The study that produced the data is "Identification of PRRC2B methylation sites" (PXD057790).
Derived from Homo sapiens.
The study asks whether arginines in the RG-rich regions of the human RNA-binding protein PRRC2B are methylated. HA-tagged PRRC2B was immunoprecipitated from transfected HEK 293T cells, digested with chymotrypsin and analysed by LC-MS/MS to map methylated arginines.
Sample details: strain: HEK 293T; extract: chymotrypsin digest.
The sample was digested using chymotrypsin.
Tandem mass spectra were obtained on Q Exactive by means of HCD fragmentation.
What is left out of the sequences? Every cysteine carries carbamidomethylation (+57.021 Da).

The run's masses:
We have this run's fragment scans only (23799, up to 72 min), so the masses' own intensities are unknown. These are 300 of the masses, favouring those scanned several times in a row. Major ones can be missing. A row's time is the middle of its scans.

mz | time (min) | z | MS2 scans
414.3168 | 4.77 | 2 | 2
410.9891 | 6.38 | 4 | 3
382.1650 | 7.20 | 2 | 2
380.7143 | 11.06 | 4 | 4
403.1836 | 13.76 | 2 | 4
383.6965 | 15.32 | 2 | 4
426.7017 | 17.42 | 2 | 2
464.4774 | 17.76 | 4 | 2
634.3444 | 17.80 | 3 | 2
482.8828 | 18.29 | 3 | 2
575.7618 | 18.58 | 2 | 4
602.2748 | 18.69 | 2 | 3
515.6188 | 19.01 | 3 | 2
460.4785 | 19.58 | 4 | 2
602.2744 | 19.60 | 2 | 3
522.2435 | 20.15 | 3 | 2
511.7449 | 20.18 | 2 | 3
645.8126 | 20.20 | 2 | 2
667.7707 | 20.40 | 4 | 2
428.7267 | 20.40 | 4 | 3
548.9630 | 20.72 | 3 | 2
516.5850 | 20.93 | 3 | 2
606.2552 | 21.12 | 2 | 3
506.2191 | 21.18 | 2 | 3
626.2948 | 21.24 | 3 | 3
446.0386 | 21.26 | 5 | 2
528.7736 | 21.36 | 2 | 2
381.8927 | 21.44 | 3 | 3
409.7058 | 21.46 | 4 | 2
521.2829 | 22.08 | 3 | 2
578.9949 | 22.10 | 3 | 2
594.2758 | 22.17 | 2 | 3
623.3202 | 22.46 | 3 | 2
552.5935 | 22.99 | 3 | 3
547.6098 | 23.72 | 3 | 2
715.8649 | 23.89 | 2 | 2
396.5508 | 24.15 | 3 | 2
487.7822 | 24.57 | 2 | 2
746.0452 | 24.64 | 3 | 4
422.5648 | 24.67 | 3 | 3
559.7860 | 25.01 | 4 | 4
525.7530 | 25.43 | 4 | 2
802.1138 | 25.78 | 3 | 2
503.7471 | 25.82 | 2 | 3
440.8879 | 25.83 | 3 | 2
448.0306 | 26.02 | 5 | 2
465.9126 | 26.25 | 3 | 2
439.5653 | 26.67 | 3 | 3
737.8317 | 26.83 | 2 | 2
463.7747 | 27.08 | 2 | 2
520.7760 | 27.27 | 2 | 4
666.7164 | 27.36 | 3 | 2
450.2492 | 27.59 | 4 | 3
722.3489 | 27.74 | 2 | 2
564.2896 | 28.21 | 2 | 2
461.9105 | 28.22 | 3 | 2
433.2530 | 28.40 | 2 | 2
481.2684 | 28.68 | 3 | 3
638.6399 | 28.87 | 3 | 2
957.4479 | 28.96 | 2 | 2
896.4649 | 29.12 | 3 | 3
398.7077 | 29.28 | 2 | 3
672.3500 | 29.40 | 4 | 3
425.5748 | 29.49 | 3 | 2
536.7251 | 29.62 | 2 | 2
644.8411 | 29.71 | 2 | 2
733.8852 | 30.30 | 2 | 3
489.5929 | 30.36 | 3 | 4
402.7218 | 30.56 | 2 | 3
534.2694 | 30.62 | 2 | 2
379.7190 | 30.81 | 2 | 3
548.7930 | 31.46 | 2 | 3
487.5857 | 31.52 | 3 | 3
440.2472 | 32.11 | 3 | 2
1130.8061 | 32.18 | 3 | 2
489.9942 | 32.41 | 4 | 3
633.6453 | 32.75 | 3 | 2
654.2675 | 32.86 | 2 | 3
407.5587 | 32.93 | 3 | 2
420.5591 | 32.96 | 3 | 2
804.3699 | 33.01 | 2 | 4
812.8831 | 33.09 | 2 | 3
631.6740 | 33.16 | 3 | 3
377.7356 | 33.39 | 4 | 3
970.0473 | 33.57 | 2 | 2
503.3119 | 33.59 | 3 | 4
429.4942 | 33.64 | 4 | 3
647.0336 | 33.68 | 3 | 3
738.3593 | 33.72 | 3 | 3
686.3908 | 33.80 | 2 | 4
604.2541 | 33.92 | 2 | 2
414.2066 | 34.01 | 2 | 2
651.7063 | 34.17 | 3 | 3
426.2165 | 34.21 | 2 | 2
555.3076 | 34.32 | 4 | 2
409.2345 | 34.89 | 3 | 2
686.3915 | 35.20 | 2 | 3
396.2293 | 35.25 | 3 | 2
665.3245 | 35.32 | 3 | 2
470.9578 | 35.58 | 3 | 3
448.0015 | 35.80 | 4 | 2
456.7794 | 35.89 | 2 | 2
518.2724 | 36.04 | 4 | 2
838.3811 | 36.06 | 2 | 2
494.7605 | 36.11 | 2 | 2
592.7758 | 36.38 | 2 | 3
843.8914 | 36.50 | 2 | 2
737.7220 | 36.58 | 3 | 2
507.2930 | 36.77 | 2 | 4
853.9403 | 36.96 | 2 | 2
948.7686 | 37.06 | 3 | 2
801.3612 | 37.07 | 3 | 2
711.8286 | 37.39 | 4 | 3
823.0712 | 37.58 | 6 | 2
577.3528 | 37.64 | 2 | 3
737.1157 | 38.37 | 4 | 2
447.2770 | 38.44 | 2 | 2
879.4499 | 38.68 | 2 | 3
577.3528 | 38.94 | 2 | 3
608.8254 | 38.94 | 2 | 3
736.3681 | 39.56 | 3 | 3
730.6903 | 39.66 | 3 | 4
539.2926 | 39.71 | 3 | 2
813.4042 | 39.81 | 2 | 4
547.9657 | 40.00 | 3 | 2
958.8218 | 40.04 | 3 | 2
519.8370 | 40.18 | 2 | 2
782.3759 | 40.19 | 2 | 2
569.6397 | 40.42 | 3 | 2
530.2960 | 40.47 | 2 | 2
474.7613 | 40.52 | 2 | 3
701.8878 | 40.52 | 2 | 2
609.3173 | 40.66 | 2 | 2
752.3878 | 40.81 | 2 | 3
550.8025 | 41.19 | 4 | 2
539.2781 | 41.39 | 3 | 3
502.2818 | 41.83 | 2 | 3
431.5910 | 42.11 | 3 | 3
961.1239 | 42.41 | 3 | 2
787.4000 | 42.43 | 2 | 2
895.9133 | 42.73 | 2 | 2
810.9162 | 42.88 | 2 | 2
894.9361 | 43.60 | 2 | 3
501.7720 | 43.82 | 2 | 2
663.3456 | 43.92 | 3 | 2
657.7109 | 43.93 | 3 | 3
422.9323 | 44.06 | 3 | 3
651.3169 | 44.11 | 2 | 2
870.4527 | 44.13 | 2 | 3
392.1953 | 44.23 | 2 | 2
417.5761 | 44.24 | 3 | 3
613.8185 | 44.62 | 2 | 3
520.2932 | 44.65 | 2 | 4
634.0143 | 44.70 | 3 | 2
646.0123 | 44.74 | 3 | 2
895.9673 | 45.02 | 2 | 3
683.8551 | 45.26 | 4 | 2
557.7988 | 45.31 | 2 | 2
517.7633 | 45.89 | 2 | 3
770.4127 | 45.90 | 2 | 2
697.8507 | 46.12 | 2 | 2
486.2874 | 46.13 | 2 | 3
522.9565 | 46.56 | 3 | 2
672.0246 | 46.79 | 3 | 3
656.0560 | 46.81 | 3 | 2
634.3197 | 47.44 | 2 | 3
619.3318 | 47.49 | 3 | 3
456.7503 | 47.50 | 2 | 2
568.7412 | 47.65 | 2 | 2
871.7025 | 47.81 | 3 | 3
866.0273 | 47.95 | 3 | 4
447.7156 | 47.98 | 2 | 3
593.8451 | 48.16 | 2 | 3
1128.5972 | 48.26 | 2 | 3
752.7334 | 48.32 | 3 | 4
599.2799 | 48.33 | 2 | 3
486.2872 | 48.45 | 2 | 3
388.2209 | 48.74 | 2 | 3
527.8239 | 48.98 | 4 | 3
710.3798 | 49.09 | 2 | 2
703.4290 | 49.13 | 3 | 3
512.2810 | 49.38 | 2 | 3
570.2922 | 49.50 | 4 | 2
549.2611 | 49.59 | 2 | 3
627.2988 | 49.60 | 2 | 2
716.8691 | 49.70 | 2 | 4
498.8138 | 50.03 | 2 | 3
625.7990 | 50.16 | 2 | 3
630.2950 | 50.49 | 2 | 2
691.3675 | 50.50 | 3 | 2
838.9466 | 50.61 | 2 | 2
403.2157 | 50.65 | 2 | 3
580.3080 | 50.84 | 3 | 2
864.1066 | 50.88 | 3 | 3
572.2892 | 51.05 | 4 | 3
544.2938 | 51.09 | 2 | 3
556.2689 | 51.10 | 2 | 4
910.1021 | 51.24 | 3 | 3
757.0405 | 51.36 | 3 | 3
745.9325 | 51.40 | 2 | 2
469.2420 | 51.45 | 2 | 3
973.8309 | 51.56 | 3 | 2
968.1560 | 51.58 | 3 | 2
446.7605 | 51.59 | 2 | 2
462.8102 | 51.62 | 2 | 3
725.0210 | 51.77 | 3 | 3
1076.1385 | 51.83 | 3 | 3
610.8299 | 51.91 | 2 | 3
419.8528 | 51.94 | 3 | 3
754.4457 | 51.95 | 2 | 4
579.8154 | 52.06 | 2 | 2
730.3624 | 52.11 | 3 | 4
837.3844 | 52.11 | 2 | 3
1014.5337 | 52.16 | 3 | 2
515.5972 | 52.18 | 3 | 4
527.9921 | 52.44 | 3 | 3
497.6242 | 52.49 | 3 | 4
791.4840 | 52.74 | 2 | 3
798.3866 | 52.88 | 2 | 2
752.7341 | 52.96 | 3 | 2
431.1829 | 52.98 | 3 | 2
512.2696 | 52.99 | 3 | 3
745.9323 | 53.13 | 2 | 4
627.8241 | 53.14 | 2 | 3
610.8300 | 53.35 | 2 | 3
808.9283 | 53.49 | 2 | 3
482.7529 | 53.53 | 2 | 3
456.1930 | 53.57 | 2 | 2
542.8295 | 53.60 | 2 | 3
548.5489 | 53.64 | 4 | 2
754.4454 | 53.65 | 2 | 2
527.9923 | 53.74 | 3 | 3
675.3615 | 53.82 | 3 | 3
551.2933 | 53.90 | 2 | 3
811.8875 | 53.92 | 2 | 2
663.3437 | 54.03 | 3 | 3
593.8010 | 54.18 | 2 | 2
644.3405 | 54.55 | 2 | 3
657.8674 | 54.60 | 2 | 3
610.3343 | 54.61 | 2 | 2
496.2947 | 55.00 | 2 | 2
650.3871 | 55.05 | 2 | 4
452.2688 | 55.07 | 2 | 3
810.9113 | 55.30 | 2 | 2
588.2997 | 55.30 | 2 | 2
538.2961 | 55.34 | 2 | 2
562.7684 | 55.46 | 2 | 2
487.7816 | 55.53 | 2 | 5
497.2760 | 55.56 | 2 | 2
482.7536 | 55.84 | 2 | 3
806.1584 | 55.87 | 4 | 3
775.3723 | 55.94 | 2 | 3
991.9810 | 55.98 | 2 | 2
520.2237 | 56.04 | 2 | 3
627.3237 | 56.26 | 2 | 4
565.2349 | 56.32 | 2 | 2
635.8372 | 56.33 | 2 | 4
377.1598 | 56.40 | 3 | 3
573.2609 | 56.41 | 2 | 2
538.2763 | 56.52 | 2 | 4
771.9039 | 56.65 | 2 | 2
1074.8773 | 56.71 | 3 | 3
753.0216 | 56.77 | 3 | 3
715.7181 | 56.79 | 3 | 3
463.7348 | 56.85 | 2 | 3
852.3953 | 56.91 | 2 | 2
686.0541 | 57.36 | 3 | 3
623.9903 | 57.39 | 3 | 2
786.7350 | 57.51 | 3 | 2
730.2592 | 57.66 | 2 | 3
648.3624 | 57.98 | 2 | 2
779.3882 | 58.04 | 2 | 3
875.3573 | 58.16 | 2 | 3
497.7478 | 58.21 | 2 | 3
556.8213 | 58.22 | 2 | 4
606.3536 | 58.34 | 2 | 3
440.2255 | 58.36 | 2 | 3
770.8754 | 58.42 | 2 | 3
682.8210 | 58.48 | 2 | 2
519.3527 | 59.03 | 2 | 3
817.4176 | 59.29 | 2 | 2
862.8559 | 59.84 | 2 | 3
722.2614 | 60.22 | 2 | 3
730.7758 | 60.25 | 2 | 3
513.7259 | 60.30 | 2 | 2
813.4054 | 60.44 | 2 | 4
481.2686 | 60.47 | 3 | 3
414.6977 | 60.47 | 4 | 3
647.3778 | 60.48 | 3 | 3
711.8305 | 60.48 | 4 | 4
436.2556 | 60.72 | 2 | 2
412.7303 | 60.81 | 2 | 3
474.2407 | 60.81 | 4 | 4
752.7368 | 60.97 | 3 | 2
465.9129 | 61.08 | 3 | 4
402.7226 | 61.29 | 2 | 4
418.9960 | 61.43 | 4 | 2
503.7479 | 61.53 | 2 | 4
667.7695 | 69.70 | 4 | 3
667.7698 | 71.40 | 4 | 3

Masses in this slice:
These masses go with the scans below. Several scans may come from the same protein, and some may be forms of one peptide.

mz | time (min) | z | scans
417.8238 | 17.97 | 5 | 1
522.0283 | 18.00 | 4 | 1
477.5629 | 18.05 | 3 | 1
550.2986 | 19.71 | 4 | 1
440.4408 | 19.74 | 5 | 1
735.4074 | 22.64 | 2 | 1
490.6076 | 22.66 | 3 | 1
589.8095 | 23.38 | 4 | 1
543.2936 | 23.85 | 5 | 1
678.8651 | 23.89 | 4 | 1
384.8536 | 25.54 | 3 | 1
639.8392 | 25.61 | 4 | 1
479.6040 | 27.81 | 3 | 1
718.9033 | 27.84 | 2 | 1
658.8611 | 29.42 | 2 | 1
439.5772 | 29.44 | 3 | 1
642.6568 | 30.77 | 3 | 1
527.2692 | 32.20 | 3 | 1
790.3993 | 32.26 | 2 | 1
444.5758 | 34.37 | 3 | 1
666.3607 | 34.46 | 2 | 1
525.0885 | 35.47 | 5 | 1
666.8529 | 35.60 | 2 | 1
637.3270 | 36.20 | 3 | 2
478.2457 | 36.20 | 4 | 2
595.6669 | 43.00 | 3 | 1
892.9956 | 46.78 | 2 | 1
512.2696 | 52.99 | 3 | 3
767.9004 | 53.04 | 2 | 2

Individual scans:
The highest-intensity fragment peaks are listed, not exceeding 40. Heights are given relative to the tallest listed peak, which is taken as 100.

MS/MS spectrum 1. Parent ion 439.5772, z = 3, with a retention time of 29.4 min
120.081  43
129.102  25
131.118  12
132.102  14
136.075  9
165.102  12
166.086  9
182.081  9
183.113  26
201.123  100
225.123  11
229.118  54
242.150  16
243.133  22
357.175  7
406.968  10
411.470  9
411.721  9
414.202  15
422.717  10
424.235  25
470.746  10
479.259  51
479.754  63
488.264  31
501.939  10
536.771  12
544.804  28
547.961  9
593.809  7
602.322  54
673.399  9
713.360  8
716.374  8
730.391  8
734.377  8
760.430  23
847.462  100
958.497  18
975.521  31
Candidates:
* LDIQSSGRAKEL [99%]
Protein: Eukaryotic translation initiation factor 3 subunit C-like protein (EIF3CL, B5ME19) (or a close relative)
What each peak is: 132.102 is y1; 201.123 is a2; 229.118 is b2; 242.150 is internal IQ; 243.133 is y2-H2O; 357.175 is internal DIQ; 424.235 is y8(2+); 479.259 is y9-H2O(2+); 479.754 is y9-NH3(2+); 488.264 is y9(2+); 544.804 is y10(2+); 593.809 is y11-NH3(2+); 602.322 is y11(2+); 673.399 is y6; 760.430 is y7; 847.462 is y8; 958.497 is y9-NH3; 975.521 is y9

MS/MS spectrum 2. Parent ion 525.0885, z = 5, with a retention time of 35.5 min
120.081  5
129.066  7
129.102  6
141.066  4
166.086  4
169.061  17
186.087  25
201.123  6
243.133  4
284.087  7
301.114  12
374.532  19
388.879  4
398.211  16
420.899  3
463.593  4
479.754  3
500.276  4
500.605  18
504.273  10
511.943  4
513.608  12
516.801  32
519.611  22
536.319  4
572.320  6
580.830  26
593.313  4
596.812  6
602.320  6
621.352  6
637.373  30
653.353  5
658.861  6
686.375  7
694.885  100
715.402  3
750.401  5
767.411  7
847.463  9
Candidates:
* RQGLTKDAHNALLDIQSSGRAKEL [90%]
Protein: Eukaryotic translation initiation factor 3 subunit C-like protein (EIF3CL, B5ME19) (or a close relative)
What each peak is: 243.133 is y2-H2O; 374.532 is b10(3+); 398.211 is b11(3+); 479.754 is y9-NH3(2+); 504.273 is b9(2+); 511.943 is b14(3+); 593.313 is y11-H2O(2+); 596.812 is b11(2+); 602.320 is y11(2+); 653.353 is b12(2+); 658.861 is y12(2+); 715.402 is y13(2+); 767.411 is b14(2+); 847.463 is y8

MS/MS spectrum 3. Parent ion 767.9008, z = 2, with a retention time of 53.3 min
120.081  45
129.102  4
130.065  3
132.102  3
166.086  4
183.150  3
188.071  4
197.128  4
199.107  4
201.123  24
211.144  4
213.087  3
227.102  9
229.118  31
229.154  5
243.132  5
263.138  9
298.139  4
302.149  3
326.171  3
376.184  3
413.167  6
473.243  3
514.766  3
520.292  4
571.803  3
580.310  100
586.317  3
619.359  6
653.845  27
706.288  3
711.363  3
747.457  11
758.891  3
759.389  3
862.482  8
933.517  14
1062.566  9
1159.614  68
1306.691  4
Candidates:
* DLFPEADKVRTML [99%]
Protein: Eukaryotic translation initiation factor 3 subunit C-like protein (EIF3CL, B5ME19) (or a close relative)
What each peak is: 120.081 is F immonium; 132.102 is y1; 199.107 is internal PE-CO; 201.123 is a2; 227.102 is internal PE; 229.118 is b2; 263.138 is y2; 298.139 is internal PEA; 376.184 is b3; 413.167 is internal PEAD; 473.243 is b4; 520.292 is y4; 571.803 is y10-NH3(2+); 580.310 is y10(2+); 586.317 is b10(2+); 619.359 is y5; 653.845 is y11(2+); 747.457 is y6; 758.891 is precursor-H2O(2+); 759.389 is precursor-NH3(2+); 862.482 is y7; 933.517 is y8; 1062.566 is y9; 1159.614 is y10; 1306.691 is y11

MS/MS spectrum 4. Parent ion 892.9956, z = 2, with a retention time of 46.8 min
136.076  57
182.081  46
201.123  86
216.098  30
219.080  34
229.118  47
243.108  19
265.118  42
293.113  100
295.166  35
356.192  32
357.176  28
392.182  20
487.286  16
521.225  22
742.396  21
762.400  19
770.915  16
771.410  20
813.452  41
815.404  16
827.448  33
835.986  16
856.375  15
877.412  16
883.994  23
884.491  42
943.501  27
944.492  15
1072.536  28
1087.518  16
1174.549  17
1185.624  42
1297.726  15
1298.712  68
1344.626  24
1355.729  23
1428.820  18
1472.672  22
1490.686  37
Candidates:
* DIQSSGRAKELLGQGLL [99%]
Protein: Eukaryotic translation initiation factor 3 subunit C-like protein (EIF3CL, B5ME19) (or a close relative)
What each peak is: 201.123 is a2; 216.098 is internal QS; 229.118 is b2; 243.108 is internal GQG; 356.192 is internal LGQG; 357.176 is b3; 487.286 is y5; 742.396 is b14(2+); 762.400 is b15-NH3(2+); 770.915 is b15(2+); 771.410 is b15(2+)+i; 815.404 is b8; 827.448 is b16(2+); 883.994 is precursor-H2O(2+); 884.491 is precursor-NH3(2+); 943.501 is b9; 1072.536 is b10; 1185.624 is b11; 1298.712 is b12; 1355.729 is b13; 1428.820 is y14

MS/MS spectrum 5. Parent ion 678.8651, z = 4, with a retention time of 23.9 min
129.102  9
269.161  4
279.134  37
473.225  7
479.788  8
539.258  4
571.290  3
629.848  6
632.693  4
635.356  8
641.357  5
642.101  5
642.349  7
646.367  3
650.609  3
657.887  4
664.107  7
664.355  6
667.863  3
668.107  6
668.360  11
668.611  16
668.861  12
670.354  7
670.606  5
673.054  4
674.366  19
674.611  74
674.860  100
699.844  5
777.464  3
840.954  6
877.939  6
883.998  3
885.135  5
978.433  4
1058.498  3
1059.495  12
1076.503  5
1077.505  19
Candidates:
* RSLQERNQEQEKVERRRQVPF [60%]
Protein: Eukaryotic translation initiation factor 3 subunit C-like protein (EIF3CL, B5ME19) (or a close relative), if the peptide is right
What each peak is: 479.788 is y7(2+); 571.290 is b9(2+); 646.367 is y5; 657.887 is y10(2+); 674.366 is precursor-H2O(4+); 674.611 is precursor-NH3(4+); 674.860 is precursor-NH3(4+)+i; 699.844 is b11(2+); 877.939 is b14(2+)

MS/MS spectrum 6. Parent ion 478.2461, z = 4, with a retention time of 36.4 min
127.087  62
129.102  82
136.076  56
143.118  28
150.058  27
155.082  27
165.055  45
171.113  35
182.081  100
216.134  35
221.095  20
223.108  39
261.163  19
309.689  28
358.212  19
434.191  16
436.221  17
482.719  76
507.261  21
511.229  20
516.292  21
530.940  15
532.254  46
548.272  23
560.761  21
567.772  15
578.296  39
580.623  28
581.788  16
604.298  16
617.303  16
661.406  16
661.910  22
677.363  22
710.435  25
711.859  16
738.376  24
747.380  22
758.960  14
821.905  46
Candidates:
* LGPPESMREHVVAASKAM [99%]
Protein: Eukaryotic translation initiation factor 3 subunit C-like protein (EIF3CL, B5ME19) (or a close relative)
What each peak is: 143.118 is a2; 150.058 is y1; 171.113 is b2; 221.095 is y2; 436.221 is y4; 507.261 is y5; 548.272 is y15(3+); 567.772 is b10(2+); 578.296 is y6; 580.623 is y16(3+); 617.303 is b11(2+); 677.363 is y7; 821.905 is y15(2+)

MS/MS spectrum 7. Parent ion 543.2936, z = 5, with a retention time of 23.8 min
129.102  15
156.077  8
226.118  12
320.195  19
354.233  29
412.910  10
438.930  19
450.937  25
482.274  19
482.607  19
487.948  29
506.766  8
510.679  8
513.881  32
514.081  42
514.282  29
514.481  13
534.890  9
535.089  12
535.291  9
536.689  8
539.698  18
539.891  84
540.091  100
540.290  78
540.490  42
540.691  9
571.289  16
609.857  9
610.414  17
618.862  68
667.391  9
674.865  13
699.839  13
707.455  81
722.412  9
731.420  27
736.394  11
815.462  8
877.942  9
Candidates:
* RSLQERNQEQEKVERRRQVPF [90%]
Protein: Eukaryotic translation initiation factor 3 subunit C-like protein (EIF3CL, B5ME19) (or a close relative)
What each peak is: 320.195 is y7(3+); 438.930 is y10(3+); 506.766 is b8(2+); 539.891 is precursor-NH3(5+); 540.091 is precursor-NH3(5+)+i; 540.290 is precursor-NH3(5+)+2i; 540.490 is precursor-NH3(5+)+3i; 571.289 is b9(2+); 699.839 is b11(2+); 722.412 is y11(2+); 877.942 is b14(2+)

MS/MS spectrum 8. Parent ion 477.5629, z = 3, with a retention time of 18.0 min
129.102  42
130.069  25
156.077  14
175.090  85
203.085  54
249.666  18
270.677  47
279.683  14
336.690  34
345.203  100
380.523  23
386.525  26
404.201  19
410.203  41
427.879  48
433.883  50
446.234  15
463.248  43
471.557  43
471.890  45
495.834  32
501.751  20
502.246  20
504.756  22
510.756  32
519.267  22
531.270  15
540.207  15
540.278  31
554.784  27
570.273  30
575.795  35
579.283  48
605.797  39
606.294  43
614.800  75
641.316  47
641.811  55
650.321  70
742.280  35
Candidates:
* MAAHESDARRRM [99%]
Protein: Eukaryotic translation initiation factor 3 subunit C-like protein (EIF3CL, B5ME19) (or a close relative)
What each peak is: 175.090 is a2; 203.085 is b2; 336.690 is y5-NH3(2+); 345.203 is y5(2+); 386.525 is y9(3+); 410.203 is y10(3+); 433.883 is y11(3+); 446.234 is y7(2+); 471.557 is precursor-H2O(3+); 471.890 is precursor-NH3(3+); 501.751 is y8-H2O(2+); 510.756 is y8(2+); 570.273 is y9-H2O(2+); 579.283 is y9(2+); 605.797 is y10-H2O(2+); 606.294 is y10-NH3(2+); 614.800 is y10(2+); 641.316 is b11(2+); 641.811 is y11-NH3(2+); 650.321 is y11(2+); 742.280 is b7

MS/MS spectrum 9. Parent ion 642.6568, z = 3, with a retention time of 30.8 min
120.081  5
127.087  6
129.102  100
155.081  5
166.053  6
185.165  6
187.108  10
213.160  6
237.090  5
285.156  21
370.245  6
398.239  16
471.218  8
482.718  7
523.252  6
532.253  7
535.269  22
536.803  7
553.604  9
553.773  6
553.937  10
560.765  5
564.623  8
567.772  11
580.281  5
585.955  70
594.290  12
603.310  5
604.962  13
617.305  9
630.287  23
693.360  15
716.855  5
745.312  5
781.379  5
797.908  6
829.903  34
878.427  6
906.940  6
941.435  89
Against scan 6, this peptide measures about 15.99 Da heavier. Shared peaks include that scan's b10(2+) and b11(2+). Moved by the same mass: that scan's y1 to 166.053, y2 to 237.090, y5 to 523.252, y6 to 594.290, y7 to 693.360.
Candidates:
* LGPPESMREHVVAASKAM(+15.99) [99%]
Protein: Eukaryotic translation initiation factor 3 subunit C-like protein (EIF3CL, B5ME19) (or a close relative)
What each peak is: 166.053 is y1; 237.090 is y2; 523.252 is y5; 553.604 is y15(3+); 553.937 is y15(3+)+i; 567.772 is b10(2+); 585.955 is y16(3+); 594.290 is y6; 604.962 is y17(3+); 617.305 is b11(2+); 693.360 is y7; 716.855 is y13(2+); 797.908 is y15-CH4SO(2+); 829.903 is y15(2+); 878.427 is y16(2+); 906.940 is y17(2+)

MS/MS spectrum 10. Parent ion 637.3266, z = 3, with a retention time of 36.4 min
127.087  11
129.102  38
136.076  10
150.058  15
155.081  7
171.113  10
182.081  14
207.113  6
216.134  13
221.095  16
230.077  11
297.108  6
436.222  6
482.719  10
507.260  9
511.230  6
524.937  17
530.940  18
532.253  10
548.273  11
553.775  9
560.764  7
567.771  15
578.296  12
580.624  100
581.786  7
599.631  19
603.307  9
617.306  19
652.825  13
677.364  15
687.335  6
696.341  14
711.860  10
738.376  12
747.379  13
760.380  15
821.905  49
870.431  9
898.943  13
Same neutral mass as scan 6, at another charge and at about the same time. Shared peaks include that scan's y2, y4, y5, y6, y7, y15(2+), y15(3+) and y16(3+).
Candidates:
* LGPPESMREHVVAASKAM [99%]
Protein: Eukaryotic translation initiation factor 3 subunit C-like protein (EIF3CL, B5ME19) (or a close relative)
What each peak is: 150.058 is y1; 171.113 is b2; 221.095 is y2; 436.222 is y4; 507.260 is y5; 548.273 is y15(3+); 567.771 is b10(2+); 578.296 is y6; 580.624 is y16(3+); 599.631 is y17(3+); 617.306 is b11(2+); 677.364 is y7; 821.905 is y15(2+); 870.431 is y16(2+); 898.943 is y17(2+)

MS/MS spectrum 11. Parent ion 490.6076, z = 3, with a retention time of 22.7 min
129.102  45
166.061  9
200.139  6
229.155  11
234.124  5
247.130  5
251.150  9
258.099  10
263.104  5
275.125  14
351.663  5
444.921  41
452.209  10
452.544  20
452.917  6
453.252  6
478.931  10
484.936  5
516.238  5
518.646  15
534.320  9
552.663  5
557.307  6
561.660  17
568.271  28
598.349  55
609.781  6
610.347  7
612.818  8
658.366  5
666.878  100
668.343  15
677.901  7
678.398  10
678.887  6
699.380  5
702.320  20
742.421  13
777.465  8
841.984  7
Candidates:
* HHQLRVGERQPL [99%]
Protein: Eukaryotic translation initiation factor 3 subunit C-like protein (EIF3CL, B5ME19) (or a close relative)
What each peak is: 229.155 is y2; 247.130 is a2; 275.125 is b2; 444.921 is y11(3+); 484.936 is precursor-NH3(3+); 534.320 is y9(2+); 557.307 is b9(2+); 598.349 is y10(2+); 612.818 is b10-NH3(2+); 658.366 is y11-NH3(2+); 666.878 is y11(2+); 699.380 is y6

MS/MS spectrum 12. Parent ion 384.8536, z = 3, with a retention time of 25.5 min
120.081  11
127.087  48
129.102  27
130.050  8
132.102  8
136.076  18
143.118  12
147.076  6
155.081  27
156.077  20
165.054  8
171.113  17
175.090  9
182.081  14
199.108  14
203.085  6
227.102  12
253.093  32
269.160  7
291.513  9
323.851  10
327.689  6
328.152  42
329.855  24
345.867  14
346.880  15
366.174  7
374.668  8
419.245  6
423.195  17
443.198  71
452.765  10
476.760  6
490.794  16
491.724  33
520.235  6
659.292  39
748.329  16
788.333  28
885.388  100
Relative to scan 6, the neutral mass is about 757.42 Da lighter. Shared peaks include that scan's b2. Moved by the same mass, divided by the ion's charge: scan 6's y15(2+) to 443.198 (y7(2+) here), y16(3+) to 328.152 (y8(3+) here).
Candidates:
* LGPPESMREH [99%]
Protein: Eukaryotic translation initiation factor 3 subunit C-like protein (EIF3CL, B5ME19) (or a close relative)
What each peak is: 127.087 is internal GP-CO; 143.118 is a2; 155.081 is internal GP; 156.077 is y1; 171.113 is b2; 199.108 is internal PE-CO; 227.102 is internal PE; 328.152 is y8(3+); 443.198 is y7(2+); 491.724 is y8(2+); 520.235 is y9(2+); 659.292 is y5; 788.333 is y6; 885.388 is y7

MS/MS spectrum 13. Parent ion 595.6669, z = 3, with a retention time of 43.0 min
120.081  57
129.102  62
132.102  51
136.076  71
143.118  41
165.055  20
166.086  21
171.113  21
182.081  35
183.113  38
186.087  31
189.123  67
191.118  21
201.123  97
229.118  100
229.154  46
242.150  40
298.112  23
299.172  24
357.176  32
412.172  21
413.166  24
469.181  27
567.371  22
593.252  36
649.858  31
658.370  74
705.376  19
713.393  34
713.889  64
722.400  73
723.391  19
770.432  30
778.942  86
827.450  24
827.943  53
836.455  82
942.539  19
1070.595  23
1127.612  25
Against scan 1, the neutral mass is about 468.27 Da heavier. Shared peaks include scan 1's b2 and y1. Moved by the same mass, divided by the ion's charge: that scan's y8(2+) to 658.370 (y13(2+) here), y9(2+) to 722.400 (y14(2+) here), y10(2+) to 778.942 (y15(2+) here), y11(2+) to 836.455 (y16(2+) here).
Candidates:
* LDIQSSGRAKELLGQGL [90%]
Protein: Eukaryotic translation initiation factor 3 subunit C-like protein (EIF3CL, B5ME19) (or a close relative)
What each peak is: 132.102 is y1; 171.113 is y2-H2O; 186.087 is internal GQ; 189.123 is y2; 201.123 is a2; 229.118 is b2; 242.150 is internal IQ; 299.172 is y3-H2O; 357.176 is y4-NH3; 649.858 is b12(2+); 658.370 is y13(2+); 713.393 is y14-H2O(2+); 713.889 is y14-NH3(2+); 722.400 is y14(2+); 770.432 is y15-NH3(2+); 778.942 is y15(2+); 827.450 is b16(2+); 827.943 is y16-NH3(2+); 836.455 is y16(2+)

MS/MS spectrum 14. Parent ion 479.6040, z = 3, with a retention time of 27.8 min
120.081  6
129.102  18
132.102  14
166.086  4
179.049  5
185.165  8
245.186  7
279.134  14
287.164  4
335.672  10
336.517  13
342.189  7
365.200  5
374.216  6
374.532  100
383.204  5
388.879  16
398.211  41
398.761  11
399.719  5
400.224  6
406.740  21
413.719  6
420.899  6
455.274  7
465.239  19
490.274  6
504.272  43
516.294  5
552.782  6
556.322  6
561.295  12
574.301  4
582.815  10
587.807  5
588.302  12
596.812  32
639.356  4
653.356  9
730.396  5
Against scan 2, this peptide measures about 1184.62 Da lighter. Shared peaks include that scan's b9(2+), b11(2+) and b12(2+).
Candidates:
* RQGLTKDAHNALL [99%]
Protein: Eukaryotic translation initiation factor 3 subunit C-like protein (EIF3CL, B5ME19) (or a close relative)
What each peak is: 132.102 is y1; 245.186 is y2; 342.189 is b3; 400.224 is b7(2+); 455.274 is b4; 504.272 is b9(2+); 552.782 is b10-NH3(2+); 556.322 is b5; 561.295 is b10(2+); 587.807 is b11-H2O(2+); 588.302 is b11-NH3(2+); 596.812 is b11(2+); 653.356 is b12(2+)

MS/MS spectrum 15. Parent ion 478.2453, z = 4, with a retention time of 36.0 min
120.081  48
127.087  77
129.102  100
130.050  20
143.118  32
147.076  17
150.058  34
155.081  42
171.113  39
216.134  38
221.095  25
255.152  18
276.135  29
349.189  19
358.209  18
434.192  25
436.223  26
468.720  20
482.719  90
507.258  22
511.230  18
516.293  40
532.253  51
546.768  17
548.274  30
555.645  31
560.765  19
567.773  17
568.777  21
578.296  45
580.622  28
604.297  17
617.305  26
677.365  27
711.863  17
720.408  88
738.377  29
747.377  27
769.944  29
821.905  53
The same precursor as scan 6 and at about the same time. Shared peaks include that scan's y2, y4, y5, y6, y7, y15(2+), y15(3+) and y16(3+).
Candidates:
* LGPPESMREHVVAASKAM [99%]
Protein: Eukaryotic translation initiation factor 3 subunit C-like protein (EIF3CL, B5ME19) (or a close relative)
What each peak is: 143.118 is a2; 150.058 is y1; 171.113 is b2; 221.095 is y2; 349.189 is y3; 358.209 is internal AASK; 436.223 is y4; 507.258 is y5; 548.274 is y15(3+); 567.773 is b10(2+); 578.296 is y6; 580.622 is y16(3+); 617.305 is b11(2+); 677.365 is y7; 821.905 is y15(2+)

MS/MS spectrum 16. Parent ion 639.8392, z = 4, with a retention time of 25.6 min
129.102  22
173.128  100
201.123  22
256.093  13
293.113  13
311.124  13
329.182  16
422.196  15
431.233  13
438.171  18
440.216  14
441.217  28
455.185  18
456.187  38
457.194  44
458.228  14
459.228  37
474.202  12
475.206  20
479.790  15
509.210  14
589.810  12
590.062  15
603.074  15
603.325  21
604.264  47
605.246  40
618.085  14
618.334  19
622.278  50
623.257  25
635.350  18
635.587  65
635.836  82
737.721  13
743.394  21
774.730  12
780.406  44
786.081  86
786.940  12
Candidates:
* SLQERNQEQEKVERRRQVPF [35%]
Protein: Eukaryotic translation initiation factor 3 subunit C-like protein (EIF3CL, B5ME19) (or a close relative), if the peptide is right
What each peak is: 173.128 is a2; 201.123 is b2; 329.182 is b3; 440.216 is b4-H2O; 458.228 is b4; 479.790 is y7(2+); 589.810 is y18(4+); 590.062 is y18(4+)+i; 618.085 is y19(4+); 618.334 is y19(4+)+i; 635.587 is precursor-NH3(4+); 635.836 is precursor-NH3(4+)+i; 743.394 is y17(3+); 786.081 is y18(3+)

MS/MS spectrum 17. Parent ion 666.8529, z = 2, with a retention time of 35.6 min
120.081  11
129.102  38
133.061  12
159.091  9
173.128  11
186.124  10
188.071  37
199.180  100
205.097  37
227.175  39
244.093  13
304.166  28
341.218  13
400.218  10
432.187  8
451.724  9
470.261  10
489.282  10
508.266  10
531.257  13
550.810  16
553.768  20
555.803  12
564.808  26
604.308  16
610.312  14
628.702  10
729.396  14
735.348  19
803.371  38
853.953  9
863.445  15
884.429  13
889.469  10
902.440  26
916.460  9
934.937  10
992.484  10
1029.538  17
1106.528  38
Candidates:
* IINEKMN(+0.98)GKVW [99%]
Protein: Eukaryotic translation initiation factor 3 subunit C-like protein (EIF3CL, B5ME19) (or a close relative)
What each peak is: 159.091 is W immonium; 186.124 is internal GK; 199.180 is a2; 205.097 is y1; 227.175 is b2; 244.093 is internal NE; 304.166 is y2; 341.218 is b3; 400.218 is internal N(+0.98)GKV; 470.261 is b4; 489.282 is y4; 553.768 is y9(2+); 555.803 is b10-H2O(2+); 564.808 is b10(2+); 604.308 is y5; 610.312 is y10(2+); 729.396 is b6; 735.348 is y6; 863.445 is y7; 992.484 is y8; 1029.538 is b9; 1106.528 is y9

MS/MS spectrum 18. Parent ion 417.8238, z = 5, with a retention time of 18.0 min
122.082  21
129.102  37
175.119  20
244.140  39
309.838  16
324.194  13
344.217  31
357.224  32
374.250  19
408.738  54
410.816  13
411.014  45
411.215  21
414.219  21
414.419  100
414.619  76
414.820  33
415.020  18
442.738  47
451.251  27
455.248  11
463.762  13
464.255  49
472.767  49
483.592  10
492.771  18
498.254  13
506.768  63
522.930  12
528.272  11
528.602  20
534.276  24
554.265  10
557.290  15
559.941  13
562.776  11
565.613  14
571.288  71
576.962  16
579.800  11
Compared with scan 7, this peptide measures about 627.35 Da lighter. Recurring here: that scan's b8(2+) and b9(2+). Moved by the same mass, divided by the ion's charge: scan 7's y11(2+) to 408.738 (y6(2+) here).
Candidates:
* RSLQERNQEQEKVERR [99%]
Protein: Eukaryotic translation initiation factor 3 subunit C-like protein (EIF3CL, B5ME19) (or a close relative)
What each peak is: 175.119 is y1; 244.140 is b2; 344.217 is y5(2+); 357.224 is b3; 408.738 is y6(2+); 414.219 is precursor-H2O(5+); 414.419 is precursor-NH3(5+); 414.619 is precursor-NH3(5+)+i; 414.820 is precursor-NH3(5+)+2i; 415.020 is precursor-NH3(5+)+3i; 442.738 is b7(2+); 463.762 is y7-H2O(2+); 464.255 is y7-NH3(2+); 472.767 is y7(2+); 498.254 is b8-NH3(2+); 506.768 is b8(2+); 534.276 is y12(3+); 562.776 is b9-NH3(2+); 571.288 is b9(2+); 576.962 is y13(3+)

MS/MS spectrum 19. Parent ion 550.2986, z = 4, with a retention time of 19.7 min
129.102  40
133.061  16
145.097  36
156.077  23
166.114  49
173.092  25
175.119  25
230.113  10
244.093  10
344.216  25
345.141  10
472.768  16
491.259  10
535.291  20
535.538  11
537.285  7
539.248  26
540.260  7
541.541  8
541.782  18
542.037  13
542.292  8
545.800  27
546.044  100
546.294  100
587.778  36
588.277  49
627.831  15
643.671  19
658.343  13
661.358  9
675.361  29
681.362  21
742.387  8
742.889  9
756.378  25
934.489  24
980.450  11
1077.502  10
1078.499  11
Compared with scan 18, the neutral mass is about 113.08 Da heavier. Shared peaks include scan 18's y1, y5(2+) and y7(2+). Moved by the same mass, divided by the ion's charge: scan 18's b9(2+) to 627.831 (b10(2+) here).
Candidates:
* LRSLQERNQEQEKVERR [99%]
Protein: Eukaryotic translation initiation factor 3 subunit C-like protein (EIF3CL, B5ME19) (or a close relative)
What each peak is: 166.114 is y2(2+); 175.119 is y1; 344.216 is y5(2+); 472.768 is y7(2+); 491.259 is y11(3+); 537.285 is y8(2+); 545.800 is precursor-H2O(4+); 546.044 is precursor-NH3(4+); 546.294 is precursor-NH3(4+)+i; 627.831 is b10(2+); 643.671 is y15(3+); 658.343 is y10(2+); 675.361 is b16(3+); 756.378 is b12(2+); 934.489 is b15(2+)

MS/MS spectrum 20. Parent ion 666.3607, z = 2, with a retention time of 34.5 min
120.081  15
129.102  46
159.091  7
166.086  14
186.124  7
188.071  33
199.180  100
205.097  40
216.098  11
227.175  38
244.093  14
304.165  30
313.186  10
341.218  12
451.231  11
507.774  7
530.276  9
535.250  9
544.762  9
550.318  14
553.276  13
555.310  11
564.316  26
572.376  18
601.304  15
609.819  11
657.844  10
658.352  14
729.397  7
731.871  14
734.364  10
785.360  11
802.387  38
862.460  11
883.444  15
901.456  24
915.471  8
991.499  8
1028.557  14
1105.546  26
Compared with scan 17, this peptide measures about 0.98 Da lighter. Shared peaks include that scan's b2, b3, b6, y1 and y2. Moved by the same mass, divided by the ion's charge: that scan's b9 to 1028.557, b10(2+) to 564.316, y6 to 734.364, y7 to 862.460, y8 to 991.499.
Candidates:
* IINEKMNGKVW [99%]
Protein: Eukaryotic translation initiation factor 3 subunit C-like protein (EIF3CL, B5ME19) (or a close relative)
What each peak is: 159.091 is W immonium; 186.124 is internal GK; 199.180 is a2; 205.097 is y1; 216.098 is internal NE-CO; 227.175 is b2; 244.093 is internal NE; 304.165 is y2; 341.218 is b3; 544.762 is y9-NH3(2+); 553.276 is y9(2+); 555.310 is b10-H2O(2+); 564.316 is b10(2+); 601.304 is y10-NH3(2+); 609.819 is y10(2+); 657.844 is precursor-NH3(2+); 658.352 is precursor-NH3(2+)+i; 729.397 is b6; 734.364 is y6; 862.460 is y7; 991.499 is y8; 1028.557 is b9; 1105.546 is y9

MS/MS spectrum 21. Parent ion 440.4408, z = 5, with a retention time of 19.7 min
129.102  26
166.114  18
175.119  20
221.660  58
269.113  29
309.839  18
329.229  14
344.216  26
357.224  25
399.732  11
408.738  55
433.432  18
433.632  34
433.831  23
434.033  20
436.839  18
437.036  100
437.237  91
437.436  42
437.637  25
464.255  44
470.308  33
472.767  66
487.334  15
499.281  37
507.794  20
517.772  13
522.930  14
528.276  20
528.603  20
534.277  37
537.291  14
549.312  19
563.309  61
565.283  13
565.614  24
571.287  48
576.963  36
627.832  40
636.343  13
Same neutral mass as scan 19, at another charge and at about the same time. Recurring here: that scan's b10(2+), y1, y2(2+), y5(2+), y7(2+) and y8(2+).
Candidates:
* LRSLQERNQEQEKVERR [99%]
Protein: Eukaryotic translation initiation factor 3 subunit C-like protein (EIF3CL, B5ME19) (or a close relative)
What each peak is: 166.114 is y2(2+); 175.119 is y1; 329.229 is a3; 344.216 is y5(2+); 357.224 is b3; 399.732 is y6-H2O(2+); 408.738 is y6(2+); 436.839 is precursor-H2O(5+); 437.036 is precursor-NH3(5+); 437.237 is precursor-NH3(5+)+i; 437.436 is precursor-NH3(5+)+2i; 437.637 is precursor-NH3(5+)+3i; 464.255 is y7-NH3(2+); 470.308 is b4; 472.767 is y7(2+); 499.281 is b8(2+); 534.277 is y12(3+); 537.291 is y8(2+); 563.309 is b9(2+); 576.963 is y13(3+); 627.832 is b10(2+)

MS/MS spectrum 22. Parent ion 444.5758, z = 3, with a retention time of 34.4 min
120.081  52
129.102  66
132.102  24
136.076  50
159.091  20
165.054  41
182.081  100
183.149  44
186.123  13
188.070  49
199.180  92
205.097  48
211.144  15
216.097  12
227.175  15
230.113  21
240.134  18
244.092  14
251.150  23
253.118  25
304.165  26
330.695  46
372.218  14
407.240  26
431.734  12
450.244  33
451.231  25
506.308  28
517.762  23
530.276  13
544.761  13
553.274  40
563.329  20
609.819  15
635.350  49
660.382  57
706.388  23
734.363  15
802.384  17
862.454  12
Same neutral mass as scan 20, at another charge and at about the same time. The peaks in common include that scan's b2, y1, y2, y6, y7, y9(2+) and y10(2+).
Candidates:
* IINEKMNGKVW [99%]
Protein: Eukaryotic translation initiation factor 3 subunit C-like protein (EIF3CL, B5ME19) (or a close relative)
What each peak is: 159.091 is W immonium; 199.180 is a2; 205.097 is y1; 227.175 is b2; 304.165 is y2; 431.734 is y7(2+); 544.761 is y9-NH3(2+); 553.274 is y9(2+); 609.819 is y10(2+); 734.363 is y6; 862.454 is y7

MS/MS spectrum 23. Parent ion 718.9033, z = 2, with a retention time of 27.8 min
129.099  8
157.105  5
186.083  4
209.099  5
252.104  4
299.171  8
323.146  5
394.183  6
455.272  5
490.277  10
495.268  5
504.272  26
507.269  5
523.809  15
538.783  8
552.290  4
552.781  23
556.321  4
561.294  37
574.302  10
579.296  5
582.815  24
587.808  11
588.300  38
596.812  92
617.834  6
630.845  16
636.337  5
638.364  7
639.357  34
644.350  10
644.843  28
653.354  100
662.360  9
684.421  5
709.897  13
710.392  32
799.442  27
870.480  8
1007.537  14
Same neutral mass as scan 14, in a different charge state and at about the same time. Shared peaks include scan 14's b4, b5, b9(2+), b10(2+), b11(2+) and b12(2+).
Candidates:
* RQGLTKDAHNALL [99%]
Protein: Eukaryotic translation initiation factor 3 subunit C-like protein (EIF3CL, B5ME19) (or a close relative)
What each peak is: 299.171 is internal QGL; 323.146 is internal AHN; 394.183 is internal AHNA; 455.272 is b4; 495.268 is b9-H2O(2+); 504.272 is b9(2+); 552.290 is b10-H2O(2+); 552.781 is b10-NH3(2+); 556.321 is b5; 561.294 is b10(2+); 587.808 is b11-H2O(2+); 588.300 is b11-NH3(2+); 596.812 is b11(2+); 638.364 is y6; 644.350 is b12-H2O(2+); 644.843 is b12-NH3(2+); 653.354 is b12(2+); 684.421 is b6; 709.897 is precursor-H2O(2+); 710.392 is precursor-NH3(2+); 799.442 is b7; 870.480 is b8; 1007.537 is b9

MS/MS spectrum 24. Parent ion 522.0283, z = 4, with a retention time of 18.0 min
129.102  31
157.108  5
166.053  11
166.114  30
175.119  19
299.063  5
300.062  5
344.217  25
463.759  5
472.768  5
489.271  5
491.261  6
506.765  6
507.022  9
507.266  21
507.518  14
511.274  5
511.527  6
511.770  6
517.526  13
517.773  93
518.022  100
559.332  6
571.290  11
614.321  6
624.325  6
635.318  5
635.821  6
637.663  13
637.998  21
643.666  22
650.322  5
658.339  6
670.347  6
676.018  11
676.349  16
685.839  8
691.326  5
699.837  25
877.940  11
The same neutral mass as scan 18, in a different charge state and at about the same time. Shared peaks include scan 18's b8(2+), b9(2+), y1, y5(2+) and y7(2+).
Candidates:
* RSLQERNQEQEKVERR [99%]
Protein: Eukaryotic translation initiation factor 3 subunit C-like protein (EIF3CL, B5ME19) (or a close relative)
What each peak is: 157.108 is y1-H2O; 166.114 is y2(2+); 175.119 is y1; 344.217 is y5(2+); 463.759 is y7-H2O(2+); 472.768 is y7(2+); 491.261 is y11(3+); 506.765 is b8(2+); 517.526 is precursor-H2O(4+); 517.773 is precursor-NH3(4+); 518.022 is precursor-NH3(4+)+i; 559.332 is y4; 571.290 is b9(2+); 614.321 is b5; 635.318 is b10(2+); 635.821 is b10(2+)+i; 637.663 is b15(3+); 637.998 is b15(3+)+i; 643.666 is y15(3+); 658.339 is y10(2+); 691.326 is b11-NH3(2+); 699.837 is b11(2+); 877.940 is b14(2+)

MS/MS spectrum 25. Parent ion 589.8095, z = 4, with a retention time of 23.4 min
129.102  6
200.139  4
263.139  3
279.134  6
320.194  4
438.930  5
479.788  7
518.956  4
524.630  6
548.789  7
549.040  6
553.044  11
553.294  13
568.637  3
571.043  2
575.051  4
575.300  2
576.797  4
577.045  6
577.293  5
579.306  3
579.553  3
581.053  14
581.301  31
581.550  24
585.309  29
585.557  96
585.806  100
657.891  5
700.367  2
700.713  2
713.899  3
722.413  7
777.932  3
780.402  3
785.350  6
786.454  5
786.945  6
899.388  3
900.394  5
Against scan 7, this peptide measures about 356.22 Da lighter. Recurring here: that scan's y7(3+), y10(3+) and y11(2+).
Candidates:
* QERNQEQEKVERRRQVPF [90%]
Protein: Eukaryotic translation initiation factor 3 subunit C-like protein (EIF3CL, B5ME19) (or a close relative)
What each peak is: 263.139 is y2; 320.194 is y7(3+); 438.930 is y10(3+); 479.788 is y7(2+); 524.630 is y12(3+); 585.309 is precursor-H2O(4+); 585.557 is precursor-NH3(4+); 585.806 is precursor-NH3(4+)+i; 657.891 is y10(2+); 713.899 is y11-NH3(2+); 722.413 is y11(2+); 777.932 is y12-NH3(2+); 785.350 is b6

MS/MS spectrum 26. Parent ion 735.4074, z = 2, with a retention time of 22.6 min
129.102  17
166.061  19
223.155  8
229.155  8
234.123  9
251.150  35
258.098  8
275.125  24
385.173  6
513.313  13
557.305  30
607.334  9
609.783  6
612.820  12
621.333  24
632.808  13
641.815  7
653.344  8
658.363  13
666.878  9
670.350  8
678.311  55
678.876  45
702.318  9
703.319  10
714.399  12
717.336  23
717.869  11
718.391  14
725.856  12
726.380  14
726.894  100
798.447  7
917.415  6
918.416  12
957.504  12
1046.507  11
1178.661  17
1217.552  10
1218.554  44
The same neutral mass as scan 11, in a different charge state and at about the same time. Recurring here: scan 11's b2, b9(2+), y2 and y11(2+).
Candidates:
* HHQLRVGERQPL [99%]
Protein: Eukaryotic translation initiation factor 3 subunit C-like protein (EIF3CL, B5ME19) (or a close relative)
What each peak is: 229.155 is y2; 275.125 is b2; 385.173 is b3-H2O; 513.313 is y4; 557.305 is b9(2+); 612.820 is b10-NH3(2+); 621.333 is b10(2+); 658.363 is y11-NH3(2+); 666.878 is y11(2+); 726.894 is precursor-NH3(2+); 798.447 is y7; 957.504 is b8; 1178.661 is y10-NH3

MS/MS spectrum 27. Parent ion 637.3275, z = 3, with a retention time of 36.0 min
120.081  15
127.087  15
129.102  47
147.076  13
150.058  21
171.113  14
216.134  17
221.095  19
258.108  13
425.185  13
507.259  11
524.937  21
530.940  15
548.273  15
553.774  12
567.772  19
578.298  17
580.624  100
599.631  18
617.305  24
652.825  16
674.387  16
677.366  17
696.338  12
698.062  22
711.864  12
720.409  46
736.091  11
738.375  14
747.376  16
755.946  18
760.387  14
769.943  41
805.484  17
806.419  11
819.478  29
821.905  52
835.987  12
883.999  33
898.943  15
Same precursor as scan 10 and at about the same time. Recurring here: that scan's y5, y6, y7, y15(2+), y15(3+), y16(3+), y17(2+) and y17(3+).
Candidates:
* LGPPESMREHVVAASKAM [99%]
Protein: Eukaryotic translation initiation factor 3 subunit C-like protein (EIF3CL, B5ME19) (or a close relative)
What each peak is: 150.058 is y1; 171.113 is b2; 221.095 is y2; 507.259 is y5; 548.273 is y15(3+); 567.772 is b10(2+); 578.298 is y6; 580.624 is y16(3+); 599.631 is y17(3+); 617.305 is b11(2+); 677.366 is y7; 821.905 is y15(2+); 898.943 is y17(2+)

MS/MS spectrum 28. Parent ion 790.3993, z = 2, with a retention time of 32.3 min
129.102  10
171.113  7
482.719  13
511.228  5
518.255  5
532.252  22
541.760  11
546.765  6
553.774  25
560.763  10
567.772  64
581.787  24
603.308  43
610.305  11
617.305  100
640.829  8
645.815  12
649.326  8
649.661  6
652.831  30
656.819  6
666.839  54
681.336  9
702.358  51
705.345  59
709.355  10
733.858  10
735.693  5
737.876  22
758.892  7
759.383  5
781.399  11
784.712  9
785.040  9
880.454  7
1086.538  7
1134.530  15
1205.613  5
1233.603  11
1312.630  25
Compared with scan 15, the neutral mass is about 330.17 Da lighter. Recurring here: that scan's b2, b10(2+) and b11(2+). Shifted by that mass, divided by the ion's charge: scan 15's y15(2+) to 656.819 (y12(2+) here).
Candidates:
* LGPPESMREHVVAAS [99%]
Protein: Eukaryotic translation initiation factor 3 subunit C-like protein (EIF3CL, B5ME19) (or a close relative)
What each peak is: 171.113 is b2; 567.772 is b10(2+); 617.305 is b11(2+); 656.819 is y12(2+); 666.839 is b12(2+); 702.358 is b13(2+); 705.345 is y13(2+); 733.858 is y14(2+); 737.876 is b14(2+); 781.399 is precursor-H2O(2+); 1086.538 is y10; 1134.530 is b10; 1205.613 is a11; 1233.603 is b11; 1312.630 is y12

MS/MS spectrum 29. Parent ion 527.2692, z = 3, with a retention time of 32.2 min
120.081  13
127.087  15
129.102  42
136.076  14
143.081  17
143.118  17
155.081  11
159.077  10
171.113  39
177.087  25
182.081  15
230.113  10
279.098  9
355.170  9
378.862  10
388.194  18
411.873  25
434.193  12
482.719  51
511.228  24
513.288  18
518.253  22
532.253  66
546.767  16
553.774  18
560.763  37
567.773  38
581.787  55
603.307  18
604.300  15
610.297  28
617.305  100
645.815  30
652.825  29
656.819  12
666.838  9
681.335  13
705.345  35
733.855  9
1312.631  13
The same neutral mass as scan 28, in a different charge state and at about the same time. Shared peaks include scan 28's b2, b10(2+), b11(2+), b12(2+), y12, y12(2+), y13(2+) and y14(2+).
Candidates:
* LGPPESMREHVVAAS [99%]
Protein: Eukaryotic translation initiation factor 3 subunit C-like protein (EIF3CL, B5ME19) (or a close relative)
What each peak is: 143.118 is a2; 159.077 is y2-H2O; 171.113 is b2; 177.087 is y2; 230.113 is y3-H2O; 567.773 is b10(2+); 617.305 is b11(2+); 656.819 is y12(2+); 666.838 is b12(2+); 705.345 is y13(2+); 733.855 is y14(2+); 1312.631 is y12

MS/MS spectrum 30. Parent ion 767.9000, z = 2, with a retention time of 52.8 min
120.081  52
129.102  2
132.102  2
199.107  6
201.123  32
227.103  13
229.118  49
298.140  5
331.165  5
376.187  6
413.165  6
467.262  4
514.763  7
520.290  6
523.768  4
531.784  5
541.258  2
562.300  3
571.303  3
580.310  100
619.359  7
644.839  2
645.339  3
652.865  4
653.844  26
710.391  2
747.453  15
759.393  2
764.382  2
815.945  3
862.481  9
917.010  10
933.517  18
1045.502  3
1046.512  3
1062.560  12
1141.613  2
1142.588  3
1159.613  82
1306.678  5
Same precursor as scan 3 and at about the same time. The peaks in common include scan 3's y6, y7, y8, y9, y10, y10(2+), y11 and y11(2+).
Candidates:
* DLFPEADKVRTML [99%]
Protein: Eukaryotic translation initiation factor 3 subunit C-like protein (EIF3CL, B5ME19) (or a close relative)
What each peak is: 120.081 is F immonium; 132.102 is y1; 199.107 is internal PE-CO; 201.123 is a2; 227.103 is internal PE; 229.118 is b2; 298.140 is internal PEA; 376.187 is b3; 413.165 is internal PEAD; 467.262 is y8(2+); 520.290 is y4; 531.784 is y9(2+); 541.258 is internal PEADK; 571.303 is y10-H2O(2+); 580.310 is y10(2+); 619.359 is y5; 644.839 is y11-H2O(2+); 645.339 is y11-H2O(2+)+i; 653.844 is y11(2+); 710.391 is y12(2+); 747.453 is y6; 759.393 is precursor-NH3(2+); 862.481 is y7; 933.517 is y8; 1062.560 is y9; 1141.613 is y10-H2O; 1142.588 is y10-NH3; 1159.613 is y10; 1306.678 is y11

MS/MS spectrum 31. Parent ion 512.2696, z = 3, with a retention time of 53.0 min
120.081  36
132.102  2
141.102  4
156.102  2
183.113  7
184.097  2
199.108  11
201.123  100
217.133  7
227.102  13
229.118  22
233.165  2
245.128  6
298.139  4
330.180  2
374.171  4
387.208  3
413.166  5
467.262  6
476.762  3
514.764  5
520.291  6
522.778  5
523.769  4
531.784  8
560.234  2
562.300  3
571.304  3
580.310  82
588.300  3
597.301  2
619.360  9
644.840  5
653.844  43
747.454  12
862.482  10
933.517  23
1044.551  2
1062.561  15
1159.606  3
The same neutral mass as scan 3, at another charge and at about the same time. The peaks in common include that scan's y5, y6, y7, y8, y9, y10, y10(2+) and y11(2+).
Candidates:
* DLFPEADKVRTML [99%]
Protein: Eukaryotic translation initiation factor 3 subunit C-like protein (EIF3CL, B5ME19) (or a close relative)
What each peak is: 120.081 is F immonium; 132.102 is y1; 199.108 is internal PE-CO; 201.123 is a2; 217.133 is internal FP-CO; 227.102 is internal PE; 229.118 is b2; 245.128 is internal FP; 298.139 is internal PEA; 374.171 is internal FPE; 387.208 is y10(3+); 413.166 is internal PEAD; 467.262 is y8(2+); 520.291 is y4; 522.778 is y9-H2O(2+); 531.784 is y9(2+); 571.304 is y10-H2O(2+); 580.310 is y10(2+); 619.360 is y5; 644.840 is y11-H2O(2+); 653.844 is y11(2+); 747.454 is y6; 862.482 is y7; 933.517 is y8; 1044.551 is y9-H2O; 1062.561 is y9; 1159.606 is y10

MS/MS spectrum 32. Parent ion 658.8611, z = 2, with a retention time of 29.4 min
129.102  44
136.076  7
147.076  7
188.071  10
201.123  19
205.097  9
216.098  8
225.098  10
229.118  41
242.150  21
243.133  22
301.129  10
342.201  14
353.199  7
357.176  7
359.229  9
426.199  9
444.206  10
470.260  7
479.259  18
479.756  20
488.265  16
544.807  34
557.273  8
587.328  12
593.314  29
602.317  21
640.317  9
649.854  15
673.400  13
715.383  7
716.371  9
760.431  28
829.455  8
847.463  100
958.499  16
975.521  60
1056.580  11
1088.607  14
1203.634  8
Same neutral mass as scan 1, at another charge and at about the same time. Shared peaks include scan 1's b2, y6, y7, y8, y9, y9(2+), y10(2+) and y11(2+).
Candidates:
* LDIQSSGRAKEL [99%]
Protein: Eukaryotic translation initiation factor 3 subunit C-like protein (EIF3CL, B5ME19) (or a close relative)
What each peak is: 201.123 is a2; 216.098 is internal QS; 229.118 is b2; 242.150 is internal IQ; 243.133 is y2-H2O; 342.201 is b3; 357.176 is internal DIQ; 444.206 is internal DIQS; 470.260 is b4; 479.259 is y9-H2O(2+); 479.756 is y9-NH3(2+); 488.265 is y9(2+); 544.807 is y10(2+); 593.314 is b11(2+); 602.317 is y11(2+); 649.854 is precursor-H2O(2+); 673.400 is y6; 760.431 is y7; 829.455 is y8-H2O; 847.463 is y8; 958.499 is y9-NH3; 975.521 is y9; 1056.580 is b10; 1088.607 is y10; 1203.634 is y11

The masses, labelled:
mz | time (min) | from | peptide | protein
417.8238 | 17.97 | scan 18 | RSLQERNQEQEKVERR | EIF3CL (or a close relative)
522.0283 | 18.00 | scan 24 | RSLQERNQEQEKVERR | EIF3CL (or a close relative)
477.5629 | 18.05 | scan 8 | MAAHESDARRRM | EIF3CL (or a close relative)
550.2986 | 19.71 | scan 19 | LRSLQERNQEQEKVERR | EIF3CL (or a close relative)
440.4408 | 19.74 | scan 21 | LRSLQERNQEQEKVERR | EIF3CL (or a close relative)
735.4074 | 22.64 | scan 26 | HHQLRVGERQPL | EIF3CL (or a close relative)
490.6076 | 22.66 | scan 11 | HHQLRVGERQPL | EIF3CL (or a close relative)
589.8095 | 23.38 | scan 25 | QERNQEQEKVERRRQVPF | EIF3CL (or a close relative)
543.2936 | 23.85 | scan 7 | RSLQERNQEQEKVERRRQVPF | EIF3CL (or a close relative)
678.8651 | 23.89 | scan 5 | RSLQERNQEQEKVERRRQVPF (uncertain) | EIF3CL (or a close relative), if the peptide is right
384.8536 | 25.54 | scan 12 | LGPPESMREH | EIF3CL (or a close relative)
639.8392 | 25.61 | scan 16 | SLQERNQEQEKVERRRQVPF (only a guess) | EIF3CL (or a close relative), if the peptide is right
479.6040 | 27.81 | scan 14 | RQGLTKDAHNALL | EIF3CL (or a close relative)
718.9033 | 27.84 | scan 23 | RQGLTKDAHNALL | EIF3CL (or a close relative)
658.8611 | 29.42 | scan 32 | LDIQSSGRAKEL | EIF3CL (or a close relative)
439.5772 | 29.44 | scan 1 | LDIQSSGRAKEL | EIF3CL (or a close relative)
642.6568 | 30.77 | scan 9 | LGPPESMREHVVAASKAM(+15.99) | EIF3CL (or a close relative)
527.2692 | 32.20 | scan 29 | LGPPESMREHVVAAS | EIF3CL (or a close relative)
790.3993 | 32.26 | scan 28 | LGPPESMREHVVAAS | EIF3CL (or a close relative)
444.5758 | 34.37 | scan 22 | IINEKMNGKVW | EIF3CL (or a close relative)
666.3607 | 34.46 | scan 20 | IINEKMNGKVW | EIF3CL (or a close relative)
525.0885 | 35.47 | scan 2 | RQGLTKDAHNALLDIQSSGRAKEL | EIF3CL (or a close relative)
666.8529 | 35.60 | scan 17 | IINEKMN(+0.98)GKVW | EIF3CL (or a close relative)
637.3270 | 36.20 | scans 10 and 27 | LGPPESMREHVVAASKAM | EIF3CL (or a close relative)
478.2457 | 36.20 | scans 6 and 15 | LGPPESMREHVVAASKAM | EIF3CL (or a close relative)
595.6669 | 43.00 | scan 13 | LDIQSSGRAKELLGQGL | EIF3CL (or a close relative)
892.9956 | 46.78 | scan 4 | DIQSSGRAKELLGQGLL | EIF3CL (or a close relative)
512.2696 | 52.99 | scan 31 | DLFPEADKVRTML | EIF3CL (or a close relative)
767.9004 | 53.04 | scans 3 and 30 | DLFPEADKVRTML | EIF3CL (or a close relative)

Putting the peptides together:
- Scans 1, 2, 3, 4, 6, 7, 8, 9, 10, 11, 12, 13, 14, 15, 17, 18, 19, 20, 21, 22, 23, 24, 25, 26, 27, 28, 29, 30, 31 and 32: 16 peptides of Eukaryotic translation initiation factor 3 subunit C-like protein (EIF3CL, B5ME19). These scans cover residues 623-674, 699-710, 716-745 and 757-780 of its 914 residues. Each could also come from a close relative. Scans 5 and 16 may belong here too.